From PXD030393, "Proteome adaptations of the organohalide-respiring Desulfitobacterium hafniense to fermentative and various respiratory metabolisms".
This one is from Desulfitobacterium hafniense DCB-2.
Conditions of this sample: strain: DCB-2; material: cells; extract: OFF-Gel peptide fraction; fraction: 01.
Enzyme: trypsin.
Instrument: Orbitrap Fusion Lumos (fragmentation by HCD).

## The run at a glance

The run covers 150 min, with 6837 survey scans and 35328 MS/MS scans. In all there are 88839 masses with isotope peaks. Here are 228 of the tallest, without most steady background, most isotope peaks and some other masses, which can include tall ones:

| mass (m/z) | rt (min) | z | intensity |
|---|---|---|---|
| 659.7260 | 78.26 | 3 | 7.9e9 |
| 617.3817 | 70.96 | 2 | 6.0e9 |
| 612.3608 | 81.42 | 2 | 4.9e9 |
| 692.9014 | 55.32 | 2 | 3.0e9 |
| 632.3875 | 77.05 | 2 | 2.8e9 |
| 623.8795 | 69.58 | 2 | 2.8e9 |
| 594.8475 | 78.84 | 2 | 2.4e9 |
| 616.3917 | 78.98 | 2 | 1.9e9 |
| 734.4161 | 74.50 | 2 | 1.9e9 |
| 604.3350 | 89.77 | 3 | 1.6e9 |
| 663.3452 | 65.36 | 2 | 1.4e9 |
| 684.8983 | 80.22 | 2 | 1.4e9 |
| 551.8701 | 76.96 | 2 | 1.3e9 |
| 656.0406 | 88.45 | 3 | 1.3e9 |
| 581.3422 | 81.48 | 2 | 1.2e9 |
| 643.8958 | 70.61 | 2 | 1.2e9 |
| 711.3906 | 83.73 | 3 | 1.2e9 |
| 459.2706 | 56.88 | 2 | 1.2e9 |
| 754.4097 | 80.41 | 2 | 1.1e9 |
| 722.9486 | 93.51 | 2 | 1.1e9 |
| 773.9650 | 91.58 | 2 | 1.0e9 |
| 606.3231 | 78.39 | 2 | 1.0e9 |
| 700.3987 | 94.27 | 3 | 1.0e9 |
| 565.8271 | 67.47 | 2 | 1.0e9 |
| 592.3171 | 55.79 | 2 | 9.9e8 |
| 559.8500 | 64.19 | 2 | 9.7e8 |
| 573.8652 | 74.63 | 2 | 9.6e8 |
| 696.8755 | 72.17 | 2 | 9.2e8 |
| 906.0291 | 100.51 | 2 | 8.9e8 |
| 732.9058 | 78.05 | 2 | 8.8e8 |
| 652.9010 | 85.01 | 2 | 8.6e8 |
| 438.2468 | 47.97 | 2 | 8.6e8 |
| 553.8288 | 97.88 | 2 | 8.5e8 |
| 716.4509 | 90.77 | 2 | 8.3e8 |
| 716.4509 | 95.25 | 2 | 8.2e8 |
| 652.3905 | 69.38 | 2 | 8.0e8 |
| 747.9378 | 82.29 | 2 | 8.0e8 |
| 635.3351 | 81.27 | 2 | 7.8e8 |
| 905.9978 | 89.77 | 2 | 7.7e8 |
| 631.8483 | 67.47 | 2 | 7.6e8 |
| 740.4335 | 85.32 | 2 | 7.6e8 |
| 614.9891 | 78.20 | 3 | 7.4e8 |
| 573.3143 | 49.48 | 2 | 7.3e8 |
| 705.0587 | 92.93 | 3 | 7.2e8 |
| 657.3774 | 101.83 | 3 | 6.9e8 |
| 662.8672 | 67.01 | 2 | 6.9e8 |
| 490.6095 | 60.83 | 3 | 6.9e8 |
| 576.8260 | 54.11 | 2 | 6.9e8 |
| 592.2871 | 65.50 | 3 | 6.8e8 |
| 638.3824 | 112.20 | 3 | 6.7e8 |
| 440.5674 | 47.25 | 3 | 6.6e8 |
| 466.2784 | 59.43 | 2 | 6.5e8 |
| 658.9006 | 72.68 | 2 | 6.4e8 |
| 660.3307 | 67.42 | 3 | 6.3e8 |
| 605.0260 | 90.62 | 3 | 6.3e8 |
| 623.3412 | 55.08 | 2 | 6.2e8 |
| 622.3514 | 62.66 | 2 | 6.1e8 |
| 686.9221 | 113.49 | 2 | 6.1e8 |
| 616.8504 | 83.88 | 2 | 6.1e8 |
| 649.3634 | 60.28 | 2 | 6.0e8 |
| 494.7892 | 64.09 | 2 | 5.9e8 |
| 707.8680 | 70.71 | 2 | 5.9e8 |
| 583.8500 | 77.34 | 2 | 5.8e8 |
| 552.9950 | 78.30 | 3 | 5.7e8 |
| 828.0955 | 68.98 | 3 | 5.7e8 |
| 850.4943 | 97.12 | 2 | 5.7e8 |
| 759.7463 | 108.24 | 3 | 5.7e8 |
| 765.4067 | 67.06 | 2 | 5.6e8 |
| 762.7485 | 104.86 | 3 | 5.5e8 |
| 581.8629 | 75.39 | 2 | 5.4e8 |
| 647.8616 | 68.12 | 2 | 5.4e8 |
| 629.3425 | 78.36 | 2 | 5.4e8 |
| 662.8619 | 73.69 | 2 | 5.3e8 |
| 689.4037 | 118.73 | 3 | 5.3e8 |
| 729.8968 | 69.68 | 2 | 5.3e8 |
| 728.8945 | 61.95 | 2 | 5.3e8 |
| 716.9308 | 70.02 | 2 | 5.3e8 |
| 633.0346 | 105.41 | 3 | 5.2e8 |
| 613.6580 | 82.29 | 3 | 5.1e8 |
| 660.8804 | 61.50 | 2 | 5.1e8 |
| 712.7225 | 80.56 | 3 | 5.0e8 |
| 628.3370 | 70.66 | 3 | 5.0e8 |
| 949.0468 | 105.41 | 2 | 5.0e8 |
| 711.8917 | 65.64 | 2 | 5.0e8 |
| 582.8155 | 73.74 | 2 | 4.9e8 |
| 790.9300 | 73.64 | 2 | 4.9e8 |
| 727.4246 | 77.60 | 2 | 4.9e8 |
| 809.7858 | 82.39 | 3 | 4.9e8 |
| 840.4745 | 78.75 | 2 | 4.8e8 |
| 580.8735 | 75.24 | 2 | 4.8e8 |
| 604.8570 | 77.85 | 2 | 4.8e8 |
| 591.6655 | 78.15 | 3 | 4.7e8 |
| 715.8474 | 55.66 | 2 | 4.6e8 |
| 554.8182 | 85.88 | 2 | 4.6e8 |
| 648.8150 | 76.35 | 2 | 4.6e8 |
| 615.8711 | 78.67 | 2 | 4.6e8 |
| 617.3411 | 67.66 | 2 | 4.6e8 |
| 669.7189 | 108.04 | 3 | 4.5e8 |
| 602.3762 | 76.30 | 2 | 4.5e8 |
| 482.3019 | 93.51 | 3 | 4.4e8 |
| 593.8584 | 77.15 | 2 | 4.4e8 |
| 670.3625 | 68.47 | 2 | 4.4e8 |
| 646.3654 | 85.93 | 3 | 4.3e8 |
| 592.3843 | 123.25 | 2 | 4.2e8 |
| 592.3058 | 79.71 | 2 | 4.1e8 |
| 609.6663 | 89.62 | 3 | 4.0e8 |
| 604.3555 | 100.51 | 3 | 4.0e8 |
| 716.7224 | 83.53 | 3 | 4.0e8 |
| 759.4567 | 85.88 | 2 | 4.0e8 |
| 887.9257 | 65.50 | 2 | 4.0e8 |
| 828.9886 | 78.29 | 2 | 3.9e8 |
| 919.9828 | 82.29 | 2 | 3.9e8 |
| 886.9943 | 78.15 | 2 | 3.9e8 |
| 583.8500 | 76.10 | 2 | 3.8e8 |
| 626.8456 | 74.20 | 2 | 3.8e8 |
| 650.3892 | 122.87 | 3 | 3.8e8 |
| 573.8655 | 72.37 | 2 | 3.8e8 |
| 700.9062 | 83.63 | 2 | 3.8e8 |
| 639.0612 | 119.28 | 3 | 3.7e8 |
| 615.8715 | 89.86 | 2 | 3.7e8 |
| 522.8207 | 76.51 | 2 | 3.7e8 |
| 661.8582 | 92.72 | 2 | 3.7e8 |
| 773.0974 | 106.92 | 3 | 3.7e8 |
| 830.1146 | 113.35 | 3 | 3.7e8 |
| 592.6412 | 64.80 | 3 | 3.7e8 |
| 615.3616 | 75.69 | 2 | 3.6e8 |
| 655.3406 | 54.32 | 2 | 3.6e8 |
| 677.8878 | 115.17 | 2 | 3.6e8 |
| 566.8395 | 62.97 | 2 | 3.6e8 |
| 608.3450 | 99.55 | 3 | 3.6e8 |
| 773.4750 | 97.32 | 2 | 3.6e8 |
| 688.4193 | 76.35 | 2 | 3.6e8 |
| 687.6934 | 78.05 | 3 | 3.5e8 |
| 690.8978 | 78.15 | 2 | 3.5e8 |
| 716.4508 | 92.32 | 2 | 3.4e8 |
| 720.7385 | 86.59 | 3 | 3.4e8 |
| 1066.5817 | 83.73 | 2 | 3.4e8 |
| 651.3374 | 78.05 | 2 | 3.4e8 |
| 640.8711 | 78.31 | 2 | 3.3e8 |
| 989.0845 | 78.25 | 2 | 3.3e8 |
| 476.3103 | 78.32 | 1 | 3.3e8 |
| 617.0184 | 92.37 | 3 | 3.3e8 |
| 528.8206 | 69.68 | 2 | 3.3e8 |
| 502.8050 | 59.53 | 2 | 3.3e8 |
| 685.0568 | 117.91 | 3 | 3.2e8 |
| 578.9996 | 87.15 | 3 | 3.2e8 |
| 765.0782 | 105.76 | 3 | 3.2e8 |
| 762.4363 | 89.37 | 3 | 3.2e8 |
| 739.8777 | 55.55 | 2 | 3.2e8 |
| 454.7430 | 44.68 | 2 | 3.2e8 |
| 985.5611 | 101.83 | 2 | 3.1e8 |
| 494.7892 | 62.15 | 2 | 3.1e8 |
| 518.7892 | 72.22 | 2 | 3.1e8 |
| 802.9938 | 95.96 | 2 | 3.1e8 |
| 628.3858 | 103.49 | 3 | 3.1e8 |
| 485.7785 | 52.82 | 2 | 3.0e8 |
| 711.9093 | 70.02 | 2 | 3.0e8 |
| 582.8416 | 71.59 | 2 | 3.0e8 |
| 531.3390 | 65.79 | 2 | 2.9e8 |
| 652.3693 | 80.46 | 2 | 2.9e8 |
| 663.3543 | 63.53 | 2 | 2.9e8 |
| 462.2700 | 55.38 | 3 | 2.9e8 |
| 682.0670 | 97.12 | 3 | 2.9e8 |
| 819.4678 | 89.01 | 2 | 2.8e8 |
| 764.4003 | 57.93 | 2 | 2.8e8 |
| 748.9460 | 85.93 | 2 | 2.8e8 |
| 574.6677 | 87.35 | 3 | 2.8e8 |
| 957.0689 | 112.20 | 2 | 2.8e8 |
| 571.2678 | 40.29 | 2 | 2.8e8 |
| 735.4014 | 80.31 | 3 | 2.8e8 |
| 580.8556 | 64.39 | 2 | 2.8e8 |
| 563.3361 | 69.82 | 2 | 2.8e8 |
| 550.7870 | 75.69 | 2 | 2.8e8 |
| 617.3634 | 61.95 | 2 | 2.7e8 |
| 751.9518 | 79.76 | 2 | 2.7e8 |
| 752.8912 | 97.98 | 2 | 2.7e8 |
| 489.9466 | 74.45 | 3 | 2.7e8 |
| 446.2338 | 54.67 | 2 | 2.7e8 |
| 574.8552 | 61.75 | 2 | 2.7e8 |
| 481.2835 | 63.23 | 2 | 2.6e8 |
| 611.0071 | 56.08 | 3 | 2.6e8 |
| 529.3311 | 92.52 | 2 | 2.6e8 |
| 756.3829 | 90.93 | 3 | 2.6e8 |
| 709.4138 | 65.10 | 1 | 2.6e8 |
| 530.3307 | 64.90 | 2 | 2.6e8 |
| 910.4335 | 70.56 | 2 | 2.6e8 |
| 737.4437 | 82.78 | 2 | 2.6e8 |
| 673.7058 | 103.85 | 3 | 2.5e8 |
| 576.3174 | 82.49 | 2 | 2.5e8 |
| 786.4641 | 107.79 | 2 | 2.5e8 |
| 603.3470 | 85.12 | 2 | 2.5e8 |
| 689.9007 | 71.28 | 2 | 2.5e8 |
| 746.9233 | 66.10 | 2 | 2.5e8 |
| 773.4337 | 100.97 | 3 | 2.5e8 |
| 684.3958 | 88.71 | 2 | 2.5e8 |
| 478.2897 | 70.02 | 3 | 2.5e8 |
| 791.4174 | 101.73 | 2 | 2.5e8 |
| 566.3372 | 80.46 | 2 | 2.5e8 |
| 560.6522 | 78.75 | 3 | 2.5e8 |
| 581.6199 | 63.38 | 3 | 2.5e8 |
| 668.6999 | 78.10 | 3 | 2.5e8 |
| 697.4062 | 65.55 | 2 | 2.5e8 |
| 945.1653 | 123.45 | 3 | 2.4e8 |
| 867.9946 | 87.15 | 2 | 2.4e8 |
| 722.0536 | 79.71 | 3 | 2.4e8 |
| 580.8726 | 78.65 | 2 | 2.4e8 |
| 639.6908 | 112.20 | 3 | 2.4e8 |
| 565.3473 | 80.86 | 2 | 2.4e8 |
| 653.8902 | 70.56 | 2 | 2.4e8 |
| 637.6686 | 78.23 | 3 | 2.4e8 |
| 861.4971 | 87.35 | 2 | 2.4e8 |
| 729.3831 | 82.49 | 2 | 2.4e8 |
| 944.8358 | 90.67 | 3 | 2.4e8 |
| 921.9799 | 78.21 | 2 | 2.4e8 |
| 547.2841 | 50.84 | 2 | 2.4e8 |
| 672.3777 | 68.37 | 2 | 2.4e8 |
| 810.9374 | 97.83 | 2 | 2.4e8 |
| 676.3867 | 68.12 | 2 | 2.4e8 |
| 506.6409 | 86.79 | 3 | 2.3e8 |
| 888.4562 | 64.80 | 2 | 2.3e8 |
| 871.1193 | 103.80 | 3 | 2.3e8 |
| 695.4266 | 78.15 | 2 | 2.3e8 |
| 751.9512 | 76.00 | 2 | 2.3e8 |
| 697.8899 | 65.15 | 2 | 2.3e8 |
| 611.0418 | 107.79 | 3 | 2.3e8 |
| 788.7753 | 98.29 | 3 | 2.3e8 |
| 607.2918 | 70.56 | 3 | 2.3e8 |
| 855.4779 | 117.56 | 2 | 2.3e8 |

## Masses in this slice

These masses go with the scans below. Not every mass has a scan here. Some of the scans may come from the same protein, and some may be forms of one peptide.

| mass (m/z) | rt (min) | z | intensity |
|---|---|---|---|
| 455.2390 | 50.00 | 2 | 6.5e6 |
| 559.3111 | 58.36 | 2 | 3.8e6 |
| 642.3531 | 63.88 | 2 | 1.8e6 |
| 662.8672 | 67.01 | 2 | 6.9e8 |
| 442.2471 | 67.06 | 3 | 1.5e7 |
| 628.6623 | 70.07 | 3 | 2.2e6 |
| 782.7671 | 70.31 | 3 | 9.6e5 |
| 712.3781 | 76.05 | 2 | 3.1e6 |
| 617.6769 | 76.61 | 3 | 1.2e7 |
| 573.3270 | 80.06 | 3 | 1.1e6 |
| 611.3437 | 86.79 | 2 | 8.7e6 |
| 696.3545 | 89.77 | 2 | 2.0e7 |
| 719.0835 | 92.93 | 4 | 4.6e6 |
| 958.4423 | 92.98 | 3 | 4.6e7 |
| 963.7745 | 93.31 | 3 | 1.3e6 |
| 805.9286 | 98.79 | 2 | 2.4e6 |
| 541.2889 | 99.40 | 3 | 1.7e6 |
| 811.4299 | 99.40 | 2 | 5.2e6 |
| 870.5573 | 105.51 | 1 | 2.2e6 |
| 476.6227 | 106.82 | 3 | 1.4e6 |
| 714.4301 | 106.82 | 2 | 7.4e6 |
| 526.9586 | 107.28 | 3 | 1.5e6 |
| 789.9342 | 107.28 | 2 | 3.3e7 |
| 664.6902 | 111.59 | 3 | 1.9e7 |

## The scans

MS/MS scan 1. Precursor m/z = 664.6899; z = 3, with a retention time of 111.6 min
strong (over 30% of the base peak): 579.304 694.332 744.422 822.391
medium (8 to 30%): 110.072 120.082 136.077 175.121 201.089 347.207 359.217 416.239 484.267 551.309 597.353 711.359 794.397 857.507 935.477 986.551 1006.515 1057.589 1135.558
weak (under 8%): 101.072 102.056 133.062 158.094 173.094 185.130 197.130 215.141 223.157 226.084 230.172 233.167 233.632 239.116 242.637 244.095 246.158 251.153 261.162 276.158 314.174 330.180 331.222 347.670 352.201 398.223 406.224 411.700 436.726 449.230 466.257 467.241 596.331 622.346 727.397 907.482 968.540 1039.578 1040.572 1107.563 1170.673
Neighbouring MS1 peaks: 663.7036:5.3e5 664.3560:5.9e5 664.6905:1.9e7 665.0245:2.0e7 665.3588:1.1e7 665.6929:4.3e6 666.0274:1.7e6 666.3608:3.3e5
Peak labels: y1+ (175.12), y2+ (246.16), y3+ (347.21), y4+ (484.27), y4++ (242.64), y5+ (597.35), y6+ (744.42), y7+ (857.51), y8+ (986.55), y9+ (1057.59), y10+ (1170.67), b1+ (359.22), b2+ (416.24), b3+ (579.30), b4+ (694.33), b5+ (822.39), b6+ (935.48), b7+ (1006.52), b8+ (1135.56), y1-NH3+ (158.09), y3-NH3+ (330.18), y4-H2O+ (466.26), y4-NH3+ (467.24), y4-H2O++ (233.63), y6-NH3+ (727.40), y8-H2O+ (968.54), y9-H2O+ (1039.58), y9-NH3+ (1040.57), b2-H2O+ (398.22), a1+ (331.22), a3+ (551.31), a5+ (794.40), a6+ (907.48), a8+ (1107.56), internal-TA (173.09), internal-IA (185.13), internal-AE (201.09), internal-LH-CO (223.16), internal-LF-CO (233.17), internal-HT (239.12), internal-DQ (244.10), internal-LH (251.15), internal-LF (261.16), internal-IAE (314.17), internal-LHT (352.20), immonium Q (101.07), immonium E (102.06), immonium H (110.07), immonium F (120.08), immonium Y (136.08), intact tag (230.17)
Proposed peptide: (tmt)-EGYDQIAELFLHTAR, probability 99%
Source protein: Rubrerythrin (Dhaf_2235, B8FSQ7)

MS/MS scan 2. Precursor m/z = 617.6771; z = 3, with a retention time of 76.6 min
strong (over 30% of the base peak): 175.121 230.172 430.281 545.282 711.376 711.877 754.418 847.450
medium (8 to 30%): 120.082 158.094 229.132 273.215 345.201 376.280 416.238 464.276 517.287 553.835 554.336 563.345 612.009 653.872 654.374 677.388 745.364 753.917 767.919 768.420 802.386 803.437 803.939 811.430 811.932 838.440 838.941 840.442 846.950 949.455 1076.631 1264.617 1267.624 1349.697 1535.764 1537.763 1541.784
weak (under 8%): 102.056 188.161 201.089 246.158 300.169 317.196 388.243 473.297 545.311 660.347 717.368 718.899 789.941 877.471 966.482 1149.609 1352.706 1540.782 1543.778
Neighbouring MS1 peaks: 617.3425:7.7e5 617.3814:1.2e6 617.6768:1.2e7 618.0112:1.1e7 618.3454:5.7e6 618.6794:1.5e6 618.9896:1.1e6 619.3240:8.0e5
Peak labels: y1+ (175.12), y2+ (246.16), y3+ (317.20), y4+ (430.28), y5+ (545.31), y8++ (553.84), y10++ (653.87), y12++ (753.92), b1+ (345.20), b2+ (416.24), b3+ (545.28), b5+ (745.36), b6+ (802.39), b7+ (949.46), b9++ (711.38), b10++ (767.92), b11++ (803.44), y1-NH3+ (158.09), y2-NH3+ (229.13), y3-NH3+ (300.17), a2+ (388.24), a3+ (517.29), a5+ (717.37), precursor-NH3+++ (612.01), internal-AE (201.09), internal-K(tmt)D (473.30), internal-GFK(tmt)D (677.39), immonium E (102.06), immonium F (120.08), intact tag (230.17), y8++ 13C (554.34), y10++ 13C (654.37), b9++ 13C (711.88), y12++ 13C (754.42), b10++ 13C (768.42)
Proposed peptide: (tmt)-DAEAEGFK(tmt)DLAAR, probability 99%
Source protein: Rubrerythrin (Dhaf_2235, B8FSQ7)

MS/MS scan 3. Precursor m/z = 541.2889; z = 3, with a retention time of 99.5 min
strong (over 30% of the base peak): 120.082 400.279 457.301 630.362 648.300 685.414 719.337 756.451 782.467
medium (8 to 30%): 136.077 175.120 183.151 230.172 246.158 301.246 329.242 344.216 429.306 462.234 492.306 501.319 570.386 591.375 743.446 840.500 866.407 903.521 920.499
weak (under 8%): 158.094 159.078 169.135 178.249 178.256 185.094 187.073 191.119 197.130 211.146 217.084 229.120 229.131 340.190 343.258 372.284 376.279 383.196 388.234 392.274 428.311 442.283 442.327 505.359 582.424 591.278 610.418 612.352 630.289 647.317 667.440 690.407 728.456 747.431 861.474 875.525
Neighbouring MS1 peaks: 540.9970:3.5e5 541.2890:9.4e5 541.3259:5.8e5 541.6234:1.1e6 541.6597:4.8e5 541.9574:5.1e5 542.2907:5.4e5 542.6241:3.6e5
Peak labels: y1+ (175.12), y2+ (246.16), y4+ (462.23), y5+ (591.28), y6+ (648.30), y7+ (719.34), y8+ (866.41), b1+ (344.22), b2+ (457.30), b3+ (570.39), b4+ (685.41), b5+ (756.45), b6+ (903.52), y1-NH3+ (158.09), y2-NH3+ (229.13), y6-H2O+ (630.29), a2+ (429.31), a5+ (728.46), a6+ (875.53), internal-DA-CO (159.08), internal-DA (187.07), internal-ES (217.08), internal-LD (229.12), immonium F (120.08), intact tag (230.17)
Proposed peptide: (tmt)-NLLDAFAGESQ(deam)AR, probability 98%
Source protein: Rubrerythrin (Dhaf_2235, B8FSQ7)

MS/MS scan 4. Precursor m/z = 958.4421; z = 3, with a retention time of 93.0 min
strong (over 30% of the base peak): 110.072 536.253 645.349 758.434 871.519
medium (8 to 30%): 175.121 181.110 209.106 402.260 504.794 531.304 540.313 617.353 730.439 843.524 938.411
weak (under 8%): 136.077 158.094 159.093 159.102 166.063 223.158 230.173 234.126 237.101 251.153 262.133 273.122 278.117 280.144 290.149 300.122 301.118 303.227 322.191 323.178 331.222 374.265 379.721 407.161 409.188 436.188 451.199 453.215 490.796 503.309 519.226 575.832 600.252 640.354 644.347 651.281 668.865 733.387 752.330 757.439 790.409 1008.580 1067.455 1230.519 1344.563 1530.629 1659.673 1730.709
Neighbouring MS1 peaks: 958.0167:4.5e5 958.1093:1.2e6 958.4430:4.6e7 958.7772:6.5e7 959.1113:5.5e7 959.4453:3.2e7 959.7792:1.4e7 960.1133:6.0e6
Peak labels: y1+ (175.12), y2+ (290.15), y3+ (453.22), y4+ (600.25), b1+ (331.22), b2+ (402.26), b3+ (531.30), b4+ (645.35), b5+ (758.43), b6+ (871.52), b7+ (1008.58), b7++ (504.79), b8++ (540.31), b9++ (575.83), b10++ (640.35), b11++ (668.87), b12++ (733.39), b13++ (790.41), y1-NH3+ (158.09), y2-NH3+ (273.12), y3-NH3+ (436.19), y4-CH4SO+ (536.25), y5-CH4SO+ (651.28), y6-CH4SO+ (752.33), y7-CH4SO+ (938.41), y8-CH4SO+ (1067.46), y9-CH4SO+ (1230.52), y10-CH4SO+ (1344.56), y12-CH4SO+ (1530.63), y13-CH4SO+ (1659.67), y14-CH4SO+ (1730.71), a1+ (303.23), a2+ (374.27), a3+ (503.31), a4+ (617.35), a5+ (730.44), a6+ (843.52), internal-HA-CO (181.11), internal-HA (209.11), internal-LH-CO (223.16), internal-LH (251.15), internal-NY (278.12), internal-HAA (280.14), internal-GEN (301.12), internal-LHA (322.19), internal-ENY (407.16), internal-HAAE (409.19), immonium H (110.07), immonium Y (136.08), immonium W (159.09), intact tag (230.17)
Proposed peptide: (tmt)-TAENLLHAAEGENYEWTDM(ox)YDR, probability 99%
Source protein: Rubrerythrin (Dhaf_2235, B8FSQ7)

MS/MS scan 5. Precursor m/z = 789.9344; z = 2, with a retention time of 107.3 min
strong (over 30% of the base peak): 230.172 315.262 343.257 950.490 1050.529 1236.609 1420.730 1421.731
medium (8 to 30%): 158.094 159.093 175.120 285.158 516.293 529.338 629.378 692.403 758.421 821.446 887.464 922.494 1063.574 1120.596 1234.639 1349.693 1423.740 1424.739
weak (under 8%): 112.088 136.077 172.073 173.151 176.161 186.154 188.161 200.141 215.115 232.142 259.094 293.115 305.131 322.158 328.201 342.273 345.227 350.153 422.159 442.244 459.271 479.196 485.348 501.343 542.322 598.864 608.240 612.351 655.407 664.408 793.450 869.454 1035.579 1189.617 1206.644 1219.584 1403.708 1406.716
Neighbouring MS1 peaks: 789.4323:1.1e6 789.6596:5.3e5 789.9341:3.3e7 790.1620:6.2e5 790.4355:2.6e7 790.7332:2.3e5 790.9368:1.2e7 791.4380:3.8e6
Peak labels: y1+ (175.12), y2+ (232.14), y3+ (345.23), y4+ (459.27), y5+ (516.29), y6+ (629.38), y7+ (758.42), y8+ (887.46), y9+ (1050.53), y10+ (1236.61), b1+ (343.26), b2+ (529.34), b3+ (692.40), b4+ (821.45), b5+ (950.49), b6+ (1063.57), b7+ (1120.60), b8+ (1234.64), y1-NH3+ (158.09), y2-NH3+ (215.12), y3-NH3+ (328.20), y4-NH3+ (442.24), y6-NH3+ (612.35), y8-H2O+ (869.45), y10-NH3+ (1219.58), a1+ (315.26), a2+ (501.34), a3+ (664.41), a4+ (793.45), a5+ (922.49), a6+ (1035.58), a8+ (1206.64), internal-GN (172.07), internal-EE (259.09), internal-LGN (285.16), internal-YE (293.12), internal-WY-CO (322.16), internal-WY (350.15), internal-YEE (422.16), internal-WYE (479.20), internal-WYEE (608.24), immonium R-NH3 (112.09), immonium Y (136.08), immonium W (159.09), intact tag (230.17)
Proposed peptide: (tmt)-IWYEELGNLGR, probability 99%
Source protein: Rubrerythrin (Dhaf_2235, B8FSQ7)

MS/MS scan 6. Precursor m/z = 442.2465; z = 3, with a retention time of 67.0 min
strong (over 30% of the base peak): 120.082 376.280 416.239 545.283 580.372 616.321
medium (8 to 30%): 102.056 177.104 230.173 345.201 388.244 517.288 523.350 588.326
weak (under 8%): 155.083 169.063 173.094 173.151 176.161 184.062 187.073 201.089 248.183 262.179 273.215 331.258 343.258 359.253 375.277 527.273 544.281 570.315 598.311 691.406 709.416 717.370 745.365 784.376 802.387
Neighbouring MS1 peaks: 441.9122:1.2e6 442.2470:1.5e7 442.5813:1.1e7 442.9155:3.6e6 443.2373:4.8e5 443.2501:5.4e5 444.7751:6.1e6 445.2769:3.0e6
Compared with scan 2, this peptide measures about 526.29 Da lighter. Recurring here: that scan's b1+, b2+, b3+, b5+ and b6+.
Peak labels: y1+ (376.28), y2+ (523.35), y2++ (262.18), y3+ (580.37), y4+ (709.42), b1+ (345.20), b2+ (416.24), b3+ (545.28), b4+ (616.32), b5+ (745.37), b6+ (802.39), y1-NH3+ (359.25), y4-H2O+ (691.41), b3-H2O+ (527.27), b4-H2O+ (598.31), b6-H2O+ (784.38), a2+ (388.24), a3+ (517.29), a4+ (588.33), a5+ (717.37), internal-EG-H2O (169.06), internal-AE-CO (173.09), internal-EG (187.07), internal-AE (201.09), immonium E (102.06), immonium F (120.08), intact tag (230.17)
Proposed peptide: (tmt)-DAEAEGFK(tmt), probability 99%
Source protein: Rubrerythrin (Dhaf_2235, B8FSQ7)

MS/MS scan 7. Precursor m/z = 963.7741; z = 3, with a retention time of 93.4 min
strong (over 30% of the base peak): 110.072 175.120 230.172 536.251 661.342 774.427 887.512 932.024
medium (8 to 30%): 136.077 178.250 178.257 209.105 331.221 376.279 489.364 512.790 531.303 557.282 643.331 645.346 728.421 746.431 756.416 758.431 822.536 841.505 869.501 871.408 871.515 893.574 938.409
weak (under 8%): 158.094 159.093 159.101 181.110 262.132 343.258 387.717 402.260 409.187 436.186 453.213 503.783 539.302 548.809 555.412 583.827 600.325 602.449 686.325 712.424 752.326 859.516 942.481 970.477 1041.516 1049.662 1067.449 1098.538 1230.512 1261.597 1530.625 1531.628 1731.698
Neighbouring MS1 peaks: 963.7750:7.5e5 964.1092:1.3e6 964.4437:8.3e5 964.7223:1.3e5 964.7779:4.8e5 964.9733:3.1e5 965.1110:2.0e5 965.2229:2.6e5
Peak labels: none
Proposed peptide: unidentified

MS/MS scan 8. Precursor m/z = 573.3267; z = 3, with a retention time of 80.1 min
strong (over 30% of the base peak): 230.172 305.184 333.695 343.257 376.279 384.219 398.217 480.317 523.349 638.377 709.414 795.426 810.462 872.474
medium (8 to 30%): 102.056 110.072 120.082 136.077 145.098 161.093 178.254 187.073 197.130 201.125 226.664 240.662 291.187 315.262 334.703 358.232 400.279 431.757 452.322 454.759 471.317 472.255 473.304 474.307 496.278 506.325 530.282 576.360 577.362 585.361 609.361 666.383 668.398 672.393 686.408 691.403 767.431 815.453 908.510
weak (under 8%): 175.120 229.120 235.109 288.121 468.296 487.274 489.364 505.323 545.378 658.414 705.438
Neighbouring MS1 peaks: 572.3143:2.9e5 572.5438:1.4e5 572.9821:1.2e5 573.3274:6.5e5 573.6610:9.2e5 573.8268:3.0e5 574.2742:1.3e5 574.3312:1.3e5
Peak labels: y1+ (376.28), y2+ (523.35), y3+ (638.38), y4+ (709.41), y5+ (810.46), b1+ (343.26), b2+ (480.32), b2++ (240.66), b3+ (609.36), b3++ (305.18), b4+ (666.38), b4++ (333.70), b5+ (795.43), b5++ (398.22), b6+ (908.51), b6++ (454.76), y2-NH3+ (506.33), y4-H2O+ (691.40), b7-H2O++ (496.28), a1+ (315.26), a2+ (452.32), a5+ (767.43), internal-EG (187.07), internal-TAD (288.12), immonium E (102.06), immonium H (110.07), immonium F (120.08), intact tag (230.17)
Proposed peptide: (tmt)-LHEGELTADFK(tmt), probability 99%
Source protein: Rubrerythrin (Dhaf_2235, B8FSQ7)

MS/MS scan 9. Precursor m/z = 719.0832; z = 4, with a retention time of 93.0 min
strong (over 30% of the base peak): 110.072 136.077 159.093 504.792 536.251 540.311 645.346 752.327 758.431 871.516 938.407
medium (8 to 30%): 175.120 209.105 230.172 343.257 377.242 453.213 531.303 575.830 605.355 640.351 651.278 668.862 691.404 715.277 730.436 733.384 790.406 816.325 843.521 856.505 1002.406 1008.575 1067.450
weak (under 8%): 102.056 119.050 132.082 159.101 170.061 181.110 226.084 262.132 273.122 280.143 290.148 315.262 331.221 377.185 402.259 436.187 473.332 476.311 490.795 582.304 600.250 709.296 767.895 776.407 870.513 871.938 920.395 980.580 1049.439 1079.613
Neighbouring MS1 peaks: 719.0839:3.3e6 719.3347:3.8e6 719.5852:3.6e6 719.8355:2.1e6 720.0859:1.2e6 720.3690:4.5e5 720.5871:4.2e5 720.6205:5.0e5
Same neutral mass as scan 4, in a different charge state and at about the same time. Shared peaks include that scan's b10++, b11++, b12++, b13++, y1+, y2+, y3+ and y4+.
Peak labels: y1+ (175.12), y2+ (290.15), y3+ (453.21), y4+ (600.25), y5+ (715.28), y6+ (816.33), y7+ (1002.41), b1+ (331.22), b2+ (402.26), b3+ (531.30), b4+ (645.35), b5+ (758.43), b6+ (871.52), b7+ (1008.58), b7++ (504.79), b8+ (1079.61), b8++ (540.31), b9++ (575.83), b10++ (640.35), b11++ (668.86), b12++ (733.38), b13++ (790.41), b14++ (871.94), y2-NH3+ (273.12), y3-NH3+ (436.19), y4-CH4SO+ (536.25), y5-CH4SO+ (651.28), y6-CH4SO+ (752.33), y7-CH4SO+ (938.41), y8-CH4SO+ (1067.45), y17-H2O++ (1049.44), a5+ (730.44), a6+ (843.52), a7+ (980.58), internal-HA-CO (181.11), internal-HA (209.11), internal-HAA (280.14), immonium E (102.06), immonium H (110.07), immonium Y (136.08), immonium W (159.09), intact tag (230.17)
Proposed peptide: (tmt)-TAENLLHAAEGENYEWTDM(ox)YDR, probability 99%
Source protein: Rubrerythrin (Dhaf_2235, B8FSQ7)

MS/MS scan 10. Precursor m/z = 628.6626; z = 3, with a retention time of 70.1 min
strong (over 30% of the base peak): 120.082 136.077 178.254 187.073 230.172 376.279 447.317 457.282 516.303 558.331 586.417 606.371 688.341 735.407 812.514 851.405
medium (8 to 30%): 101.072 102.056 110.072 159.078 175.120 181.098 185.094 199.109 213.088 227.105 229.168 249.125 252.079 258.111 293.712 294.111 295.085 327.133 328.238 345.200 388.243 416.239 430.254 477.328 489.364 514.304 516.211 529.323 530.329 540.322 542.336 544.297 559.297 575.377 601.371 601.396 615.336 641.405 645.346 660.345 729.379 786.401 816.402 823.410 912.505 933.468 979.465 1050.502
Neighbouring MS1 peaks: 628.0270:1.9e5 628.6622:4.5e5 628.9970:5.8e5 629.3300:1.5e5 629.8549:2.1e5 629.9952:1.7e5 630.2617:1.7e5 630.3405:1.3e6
Peak labels: y1+ (376.28), y2+ (447.32), y3+ (575.38), y4+ (735.41), b2+ (430.25), b3+ (559.30), b4+ (688.34), b5+ (851.41), b6+ (979.47), b7+ (1050.50), a4+ (660.35), a5+ (823.41), immonium Q (101.07), immonium E (102.06), immonium Y (136.08), intact tag (230.17)
Proposed peptide: (tmt)-AEEEYQAVC(cam)QAK(tmt), probability 99%
Source protein: 4Fe-4S ferredoxin-type domain-containing protein (Dhaf_4528, B8FWN1)

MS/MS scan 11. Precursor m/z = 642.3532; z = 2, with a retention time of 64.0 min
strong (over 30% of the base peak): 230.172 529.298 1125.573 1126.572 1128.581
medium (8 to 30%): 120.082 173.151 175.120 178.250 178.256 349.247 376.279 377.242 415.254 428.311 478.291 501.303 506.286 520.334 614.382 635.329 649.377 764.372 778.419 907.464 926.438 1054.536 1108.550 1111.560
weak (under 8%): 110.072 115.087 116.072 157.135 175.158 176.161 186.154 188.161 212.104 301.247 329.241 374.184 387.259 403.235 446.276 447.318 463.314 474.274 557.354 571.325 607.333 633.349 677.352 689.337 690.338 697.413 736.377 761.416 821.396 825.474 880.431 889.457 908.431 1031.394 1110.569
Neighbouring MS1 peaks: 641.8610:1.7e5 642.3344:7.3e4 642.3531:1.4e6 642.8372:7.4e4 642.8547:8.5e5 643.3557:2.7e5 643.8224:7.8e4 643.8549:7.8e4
Peak labels: y1+ (376.28), y2+ (463.31), y3+ (520.33), y4+ (649.38), y5+ (778.42), y6+ (907.46), b1+ (377.24), b2+ (506.29), b3+ (635.33), b4+ (764.37), b5+ (821.40), b6+ (908.43), y6-H2O+ (889.46), a1+ (349.25), a2+ (478.29), a3+ (607.33), a4+ (736.38), a6+ (880.43), precursor-H2O++ (633.35), immonium F (120.08), intact tag (230.17)
Proposed peptide: (tmt)-FEEEGSK(tmt), probability 99%
Source protein: Putative cell wall binding repeat 2-containing protein (Dhaf_2312, B8FTA9)

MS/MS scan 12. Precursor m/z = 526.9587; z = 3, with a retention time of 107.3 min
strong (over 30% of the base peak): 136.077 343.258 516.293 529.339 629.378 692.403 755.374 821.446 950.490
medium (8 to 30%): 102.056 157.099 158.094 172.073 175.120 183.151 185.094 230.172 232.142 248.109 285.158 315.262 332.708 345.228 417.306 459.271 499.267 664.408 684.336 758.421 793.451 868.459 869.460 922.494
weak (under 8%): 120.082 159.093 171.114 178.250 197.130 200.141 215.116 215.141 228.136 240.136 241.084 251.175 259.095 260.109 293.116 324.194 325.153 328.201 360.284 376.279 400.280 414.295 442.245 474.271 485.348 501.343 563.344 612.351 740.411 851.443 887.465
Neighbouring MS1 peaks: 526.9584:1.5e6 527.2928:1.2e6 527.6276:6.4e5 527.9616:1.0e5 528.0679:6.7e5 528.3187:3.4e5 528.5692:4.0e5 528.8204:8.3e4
The same neutral mass as scan 5, in a different charge state and at about the same time. Shared peaks include scan 5's y1+, y2+, y3+, y4+, y5+, y6+, y7+ and y8+.
Peak labels: y1+ (175.12), y2+ (232.14), y3+ (345.23), y4+ (459.27), y5+ (516.29), y6+ (629.38), y7+ (758.42), y8+ (887.47), b1+ (343.26), b2+ (529.34), b3+ (692.40), b4+ (821.45), b5+ (950.49), y1-NH3+ (158.09), y2-NH3+ (215.12), y3-NH3+ (328.20), y4-NH3+ (442.25), y5-NH3+ (499.27), y6-NH3+ (612.35), y7-H2O+ (740.41), y8-H2O+ (869.46), a1+ (315.26), a2+ (501.34), a3+ (664.41), a4+ (793.45), a5+ (922.49), internal-LG (171.11), internal-GN (172.07), internal-NL-CO (200.14), internal-NL (228.14), internal-EE-H2O (241.08), internal-EE (259.10), internal-LGN (285.16), internal-YE (293.12), immonium E (102.06), immonium Y (136.08), immonium W (159.09), intact tag (230.17)
Proposed peptide: (tmt)-IWYEELGNLGR, probability 99%
Source protein: Rubrerythrin (Dhaf_2235, B8FSQ7)

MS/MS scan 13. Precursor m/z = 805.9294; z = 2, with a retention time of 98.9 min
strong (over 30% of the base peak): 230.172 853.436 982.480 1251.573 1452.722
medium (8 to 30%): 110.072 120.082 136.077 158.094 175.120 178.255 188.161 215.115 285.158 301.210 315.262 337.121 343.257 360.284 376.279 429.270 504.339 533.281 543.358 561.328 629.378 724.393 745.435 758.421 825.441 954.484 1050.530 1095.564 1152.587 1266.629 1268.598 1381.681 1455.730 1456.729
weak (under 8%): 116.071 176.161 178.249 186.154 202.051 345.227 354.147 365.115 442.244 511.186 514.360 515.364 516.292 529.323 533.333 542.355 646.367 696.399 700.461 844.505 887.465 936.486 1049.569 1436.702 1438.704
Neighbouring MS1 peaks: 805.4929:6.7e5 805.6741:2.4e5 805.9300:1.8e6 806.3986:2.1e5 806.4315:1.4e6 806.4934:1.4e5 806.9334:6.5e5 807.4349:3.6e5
Compared with scan 12, the neutral mass is about 31.99 Da heavier. Shared peaks include scan 12's b1+, y1+, y3+, y5+, y6+, y7+ and y8+. Moved by the same mass: scan 12's b2+ to 561.33, b3+ to 724.39, b4+ to 853.44, b5+ to 982.48.
Peak labels: y1+ (175.12), y3+ (345.23), y5+ (516.29), y6+ (629.38), y7+ (758.42), y8+ (887.47), y9+ (1050.53), y10+ (1268.60), b1+ (343.26), b2+ (561.33), b3+ (724.39), b4+ (853.44), b5+ (982.48), b6+ (1095.56), b7+ (1152.59), b8+ (1266.63), y1-NH3+ (158.09), y2-NH3+ (215.12), y4-NH3+ (442.24), y10-NH3+ (1251.57), a1+ (315.26), a2+ (533.33), a3+ (696.40), a4+ (825.44), a5+ (954.48), internal-LGN (285.16), internal-W(diox)YE (511.19), immonium Y (136.08), intact tag (230.17)
Proposed peptide: (tmt)-IW(diox)YEELGNLGR, probability 90%
Source protein: Rubrerythrin (Dhaf_2235, B8FSQ7)

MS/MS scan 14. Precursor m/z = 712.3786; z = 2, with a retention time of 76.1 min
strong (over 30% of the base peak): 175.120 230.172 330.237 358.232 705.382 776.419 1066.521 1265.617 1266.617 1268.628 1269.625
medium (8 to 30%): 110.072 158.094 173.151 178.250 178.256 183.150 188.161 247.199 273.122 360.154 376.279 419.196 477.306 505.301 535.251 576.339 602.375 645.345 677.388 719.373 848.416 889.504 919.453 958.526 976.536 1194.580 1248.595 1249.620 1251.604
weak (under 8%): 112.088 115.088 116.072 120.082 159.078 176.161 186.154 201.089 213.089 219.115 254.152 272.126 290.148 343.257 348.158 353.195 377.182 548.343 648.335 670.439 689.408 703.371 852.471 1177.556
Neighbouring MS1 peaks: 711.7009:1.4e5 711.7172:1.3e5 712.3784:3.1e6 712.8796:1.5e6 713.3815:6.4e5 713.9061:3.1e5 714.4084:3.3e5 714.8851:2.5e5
Peak labels: y1+ (175.12), y2+ (290.15), y3+ (377.18), y5+ (535.25), y6+ (648.34), y7+ (719.37), y8+ (848.42), y9+ (919.45), y10+ (1066.52), b1+ (358.23), b2+ (505.30), b3+ (576.34), b4+ (705.38), b5+ (776.42), b6+ (889.50), b7+ (976.54), y1-NH3+ (158.09), y2-NH3+ (273.12), y3-NH3+ (360.15), b7-H2O+ (958.53), a1+ (330.24), a2+ (477.31), a3+ (548.34), a4+ (677.39), precursor-H2O++ (703.37), internal-SA (159.08), internal-AE (201.09), internal-FA (219.12), internal-AEA (272.13), internal-FAE (348.16), internal-FAEA (419.20), immonium R-NH3 (112.09), immonium F (120.08), intact tag (230.17)
Proposed peptide: (tmt)-QFAEALSASN(deam)R, probability 99%
Source protein: Rubrerythrin (Dhaf_2235, B8FSQ7)

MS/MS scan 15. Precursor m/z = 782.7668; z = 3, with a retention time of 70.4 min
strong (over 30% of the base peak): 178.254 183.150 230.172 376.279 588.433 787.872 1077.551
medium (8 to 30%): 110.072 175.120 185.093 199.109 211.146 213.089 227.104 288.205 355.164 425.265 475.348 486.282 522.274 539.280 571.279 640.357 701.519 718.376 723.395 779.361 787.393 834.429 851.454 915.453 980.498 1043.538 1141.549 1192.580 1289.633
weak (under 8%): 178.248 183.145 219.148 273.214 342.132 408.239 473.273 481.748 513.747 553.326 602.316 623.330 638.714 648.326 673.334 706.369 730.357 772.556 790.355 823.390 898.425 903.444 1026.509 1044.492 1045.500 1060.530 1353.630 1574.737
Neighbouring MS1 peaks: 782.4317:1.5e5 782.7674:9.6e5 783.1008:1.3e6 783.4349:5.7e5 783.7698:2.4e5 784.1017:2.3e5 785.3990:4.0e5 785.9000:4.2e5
Peak labels: y1+ (376.28), y2+ (475.35), y3+ (588.43), y4+ (701.52), y5+ (772.56), b7+ (1043.54), b7++ (522.27), b10++ (673.33), b11++ (730.36), b12+ (1574.74), b12++ (787.87), b13++ (823.39), b7-NH3+ (1026.51), b12-NH3++ (779.36), intact tag (230.17)
Proposed peptide: (tmt)-VREEGQDTSNNDAIIVK(tmt), probability 99%
Source protein: Putative cell wall binding repeat 2-containing protein (Dhaf_2312, B8FTA9)

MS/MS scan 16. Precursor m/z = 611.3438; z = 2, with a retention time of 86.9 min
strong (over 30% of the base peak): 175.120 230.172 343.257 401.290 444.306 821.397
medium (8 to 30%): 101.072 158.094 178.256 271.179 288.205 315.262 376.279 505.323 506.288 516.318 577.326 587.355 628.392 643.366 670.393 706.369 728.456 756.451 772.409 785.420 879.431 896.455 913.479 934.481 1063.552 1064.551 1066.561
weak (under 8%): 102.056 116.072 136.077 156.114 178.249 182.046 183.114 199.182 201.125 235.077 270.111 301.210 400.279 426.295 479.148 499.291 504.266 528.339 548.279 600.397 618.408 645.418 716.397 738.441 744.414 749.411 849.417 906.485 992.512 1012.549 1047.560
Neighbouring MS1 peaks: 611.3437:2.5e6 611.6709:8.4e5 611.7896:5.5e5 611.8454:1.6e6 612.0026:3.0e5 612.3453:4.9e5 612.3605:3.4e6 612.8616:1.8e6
Peak labels: y1+ (175.12), y2+ (288.21), y3+ (401.29), y4+ (516.32), y6+ (716.40), y7+ (879.43), b1+ (343.26), b2+ (506.29), b3+ (577.33), b4+ (706.37), b5+ (821.40), b6+ (934.48), b7+ (1047.56), y1-NH3+ (158.09), y2-NH3+ (271.18), y4-NH3+ (499.29), a1+ (315.26), a6+ (906.49), internal-M(diox)A (235.08), internal-M(diox)AED (479.15), immonium E (102.06), intact tag (230.17)
Proposed peptide: (tmt)-LM(diox)AEDILR, probability 90%
Source protein: Rubrerythrin (Dhaf_2235, B8FSQ7)

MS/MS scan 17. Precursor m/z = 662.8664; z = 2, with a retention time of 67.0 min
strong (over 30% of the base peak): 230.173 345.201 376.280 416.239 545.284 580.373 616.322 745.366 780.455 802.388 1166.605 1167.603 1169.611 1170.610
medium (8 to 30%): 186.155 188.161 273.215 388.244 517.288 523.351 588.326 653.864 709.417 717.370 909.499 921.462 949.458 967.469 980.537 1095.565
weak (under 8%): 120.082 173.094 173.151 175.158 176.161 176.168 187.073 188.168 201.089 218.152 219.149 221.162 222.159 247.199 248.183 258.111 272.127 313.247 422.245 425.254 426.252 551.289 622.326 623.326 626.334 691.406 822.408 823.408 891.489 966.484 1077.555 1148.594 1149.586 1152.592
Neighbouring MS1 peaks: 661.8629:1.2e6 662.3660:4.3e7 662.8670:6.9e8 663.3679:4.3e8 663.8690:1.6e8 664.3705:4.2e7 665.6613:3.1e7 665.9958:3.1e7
The same neutral mass as scan 6, in a different charge state and at about the same time. Recurring here: that scan's b3+, b4+, b5+, b6+, y1+, y2+, y3+ and y4+.
Peak labels: y1+ (376.28), y2+ (523.35), y3+ (580.37), y4+ (709.42), y5+ (780.46), y6+ (909.50), y7+ (980.54), b1+ (345.20), b2+ (416.24), b3+ (545.28), b4+ (616.32), b5+ (745.37), b6+ (802.39), b7+ (949.46), y4-H2O+ (691.41), y6-H2O+ (891.49), a2+ (388.24), a3+ (517.29), a4+ (588.33), a5+ (717.37), a7+ (921.46), precursor-H2O++ (653.86), internal-AE-CO (173.09), internal-EG (187.07), internal-AE (201.09), internal-AEG (258.11), internal-AEA (272.13), immonium F (120.08), intact tag (230.17)
Proposed peptide: (tmt)-DAEAEGFK(tmt), probability 99%
Source protein: Rubrerythrin (Dhaf_2235, B8FSQ7)

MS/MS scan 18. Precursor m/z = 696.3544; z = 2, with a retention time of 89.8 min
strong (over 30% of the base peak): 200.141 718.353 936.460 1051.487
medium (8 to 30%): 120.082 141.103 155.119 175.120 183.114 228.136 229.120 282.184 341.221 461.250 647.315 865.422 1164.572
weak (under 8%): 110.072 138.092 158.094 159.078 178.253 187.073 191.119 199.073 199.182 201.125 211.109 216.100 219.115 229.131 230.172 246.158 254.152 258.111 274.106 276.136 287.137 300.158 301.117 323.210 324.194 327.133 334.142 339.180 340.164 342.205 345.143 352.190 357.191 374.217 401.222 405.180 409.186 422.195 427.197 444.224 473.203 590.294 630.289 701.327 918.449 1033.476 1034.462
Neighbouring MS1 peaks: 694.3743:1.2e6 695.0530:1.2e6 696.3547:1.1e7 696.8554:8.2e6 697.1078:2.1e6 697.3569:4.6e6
Peak labels: y1+ (175.12), y2+ (246.16), y3+ (374.22), y4+ (461.25), y5+ (590.29), y6+ (647.32), y7+ (718.35), y8+ (865.42), y9+ (936.46), y10+ (1051.49), y11+ (1164.57), b2+ (228.14), b3+ (341.22), y1-NH3+ (158.09), y2-NH3+ (229.13), y3-NH3+ (357.19), y4-NH3+ (444.22), y6-NH3+ (630.29), y7-NH3+ (701.33), y9-H2O+ (918.45), y10-H2O+ (1033.48), y10-NH3+ (1034.46), b2-NH3+ (211.11), b3-H2O+ (323.21), b3-NH3+ (324.19), a2+ (200.14), internal-DA-CO (159.08), internal-DA (187.07), internal-AF-CO (191.12), internal-LD-CO (201.13), internal-SQ (216.10), internal-AF (219.12), internal-LD (229.12), internal-AGE (258.11), internal-GES (274.11), internal-FAG (276.14), internal-SQA (287.14), internal-LDA (300.16), internal-ESQ-H2O (327.13), internal-DAF (334.14), internal-LLD (342.21), internal-ESQ (345.14), internal-DAFA (405.18), immonium F (120.08)
Proposed peptide: NLLDAFAGESQAR, probability 99%
Source protein: Rubrerythrin (Dhaf_2235, B8FSQ7)

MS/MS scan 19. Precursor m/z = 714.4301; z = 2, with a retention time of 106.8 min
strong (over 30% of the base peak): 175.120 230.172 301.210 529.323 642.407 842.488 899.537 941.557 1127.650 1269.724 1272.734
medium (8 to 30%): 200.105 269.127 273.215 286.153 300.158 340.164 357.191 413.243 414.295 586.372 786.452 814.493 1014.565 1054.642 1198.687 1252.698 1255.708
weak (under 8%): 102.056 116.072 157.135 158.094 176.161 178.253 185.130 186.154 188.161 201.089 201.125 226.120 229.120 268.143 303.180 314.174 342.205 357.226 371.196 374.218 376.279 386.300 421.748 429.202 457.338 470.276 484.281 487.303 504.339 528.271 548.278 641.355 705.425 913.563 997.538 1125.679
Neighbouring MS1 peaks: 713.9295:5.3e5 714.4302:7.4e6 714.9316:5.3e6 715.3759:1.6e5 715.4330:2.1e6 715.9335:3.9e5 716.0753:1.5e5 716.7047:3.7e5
Peak labels: y1+ (175.12), y2+ (303.18), y3+ (374.22), y4+ (487.30), y5+ (586.37), y7+ (786.45), y8+ (899.54), y9+ (1014.57), y10+ (1127.65), b1+ (301.21), b2+ (414.30), b3+ (529.32), b4+ (642.41), b6+ (842.49), b7+ (941.56), b8+ (1054.64), b9+ (1125.68), y1-NH3+ (158.09), y2-NH3+ (286.15), y3-NH3+ (357.19), y4-NH3+ (470.28), y9-NH3+ (997.54), a1+ (273.22), a2+ (386.30), a6+ (814.49), a7+ (913.56), precursor-H2O++ (705.43), internal-IA-CO (157.14), internal-IA (185.13), internal-AQ (200.11), internal-AE (201.09), internal-LD-CO (201.13), internal-LD (229.12), internal-DIA (300.16), internal-IAE (314.17), internal-LDI (342.21), internal-LDIA (413.24), internal-DIAE (429.20), immonium E (102.06), intact tag (230.17)
Proposed peptide: (tmt)-ALDIAEVLAQR, probability 99%
Source protein: 4Fe-4S ferredoxin-type domain-containing protein (Dhaf_4528, B8FWN1)

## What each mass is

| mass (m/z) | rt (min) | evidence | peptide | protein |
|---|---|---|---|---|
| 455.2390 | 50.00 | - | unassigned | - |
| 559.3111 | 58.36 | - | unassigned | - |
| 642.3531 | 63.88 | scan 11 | (tmt)-FEEEGSK(tmt) | Putative cell wall binding repeat 2-containing protein (B8FTA9) |
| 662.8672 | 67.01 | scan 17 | (tmt)-DAEAEGFK(tmt) | Rubrerythrin (B8FSQ7) |
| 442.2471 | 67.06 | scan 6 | (tmt)-DAEAEGFK(tmt) | Rubrerythrin (B8FSQ7) |
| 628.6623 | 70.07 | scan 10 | (tmt)-AEEEYQAVC(cam)QAK(tmt) | 4Fe-4S ferredoxin-type domain-containing protein (B8FWN1) |
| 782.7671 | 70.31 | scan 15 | (tmt)-VREEGQDTSNNDAIIVK(tmt) | Putative cell wall binding repeat 2-containing protein (B8FTA9) |
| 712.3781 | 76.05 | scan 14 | (tmt)-QFAEALSASN(deam)R | Rubrerythrin (B8FSQ7) |
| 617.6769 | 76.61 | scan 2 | (tmt)-DAEAEGFK(tmt)DLAAR | Rubrerythrin (B8FSQ7) |
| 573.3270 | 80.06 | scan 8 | (tmt)-LHEGELTADFK(tmt) | Rubrerythrin (B8FSQ7) |
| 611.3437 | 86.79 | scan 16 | (tmt)-LM(diox)AEDILR | Rubrerythrin (B8FSQ7) |
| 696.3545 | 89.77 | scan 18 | NLLDAFAGESQAR | Rubrerythrin (B8FSQ7) |
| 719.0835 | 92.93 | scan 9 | (tmt)-TAENLLHAAEGENYEWTDM(ox)YDR | Rubrerythrin (B8FSQ7) |
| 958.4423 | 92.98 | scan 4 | (tmt)-TAENLLHAAEGENYEWTDM(ox)YDR | Rubrerythrin (B8FSQ7) |
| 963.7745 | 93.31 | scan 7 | unassigned | - |
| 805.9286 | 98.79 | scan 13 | (tmt)-IW(diox)YEELGNLGR | Rubrerythrin (B8FSQ7) |
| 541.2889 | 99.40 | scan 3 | (tmt)-NLLDAFAGESQ(deam)AR | Rubrerythrin (B8FSQ7) |
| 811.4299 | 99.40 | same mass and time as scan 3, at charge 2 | (tmt)-NLLDAFAGESQ(deam)AR | Rubrerythrin (B8FSQ7) |
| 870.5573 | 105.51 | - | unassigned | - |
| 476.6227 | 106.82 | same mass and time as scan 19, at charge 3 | (tmt)-ALDIAEVLAQR | 4Fe-4S ferredoxin-type domain-containing protein (B8FWN1) |
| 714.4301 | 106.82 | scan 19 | (tmt)-ALDIAEVLAQR | 4Fe-4S ferredoxin-type domain-containing protein (B8FWN1) |
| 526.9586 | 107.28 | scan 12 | (tmt)-IWYEELGNLGR | Rubrerythrin (B8FSQ7) |
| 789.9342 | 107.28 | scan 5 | (tmt)-IWYEELGNLGR | Rubrerythrin (B8FSQ7) |
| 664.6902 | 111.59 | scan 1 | (tmt)-EGYDQIAELFLHTAR | Rubrerythrin (B8FSQ7) |

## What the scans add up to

- Scans 1, 2, 3, 4, 5, 6, 8, 9, 12, 13, 14, 16, 17 and 18: 9 peptides of Rubrerythrin (Dhaf_2235, B8FSQ7). These scans cover residues 102-120, 184-194, 226-238, 251-265, 273-305 and 309-321 of its 392 residues.
- Scans 10 and 19: 2 peptides of 4Fe-4S ferredoxin-type domain-containing protein (Dhaf_4528, B8FWN1). These scans cover residues 314-325 and 683-693 of its 694 residues.
- Scans 11 and 15: 2 peptides of Putative cell wall binding repeat 2-containing protein (Dhaf_2312, B8FTA9). These scans cover residues 142-158 and 448-454 of its 769 residues.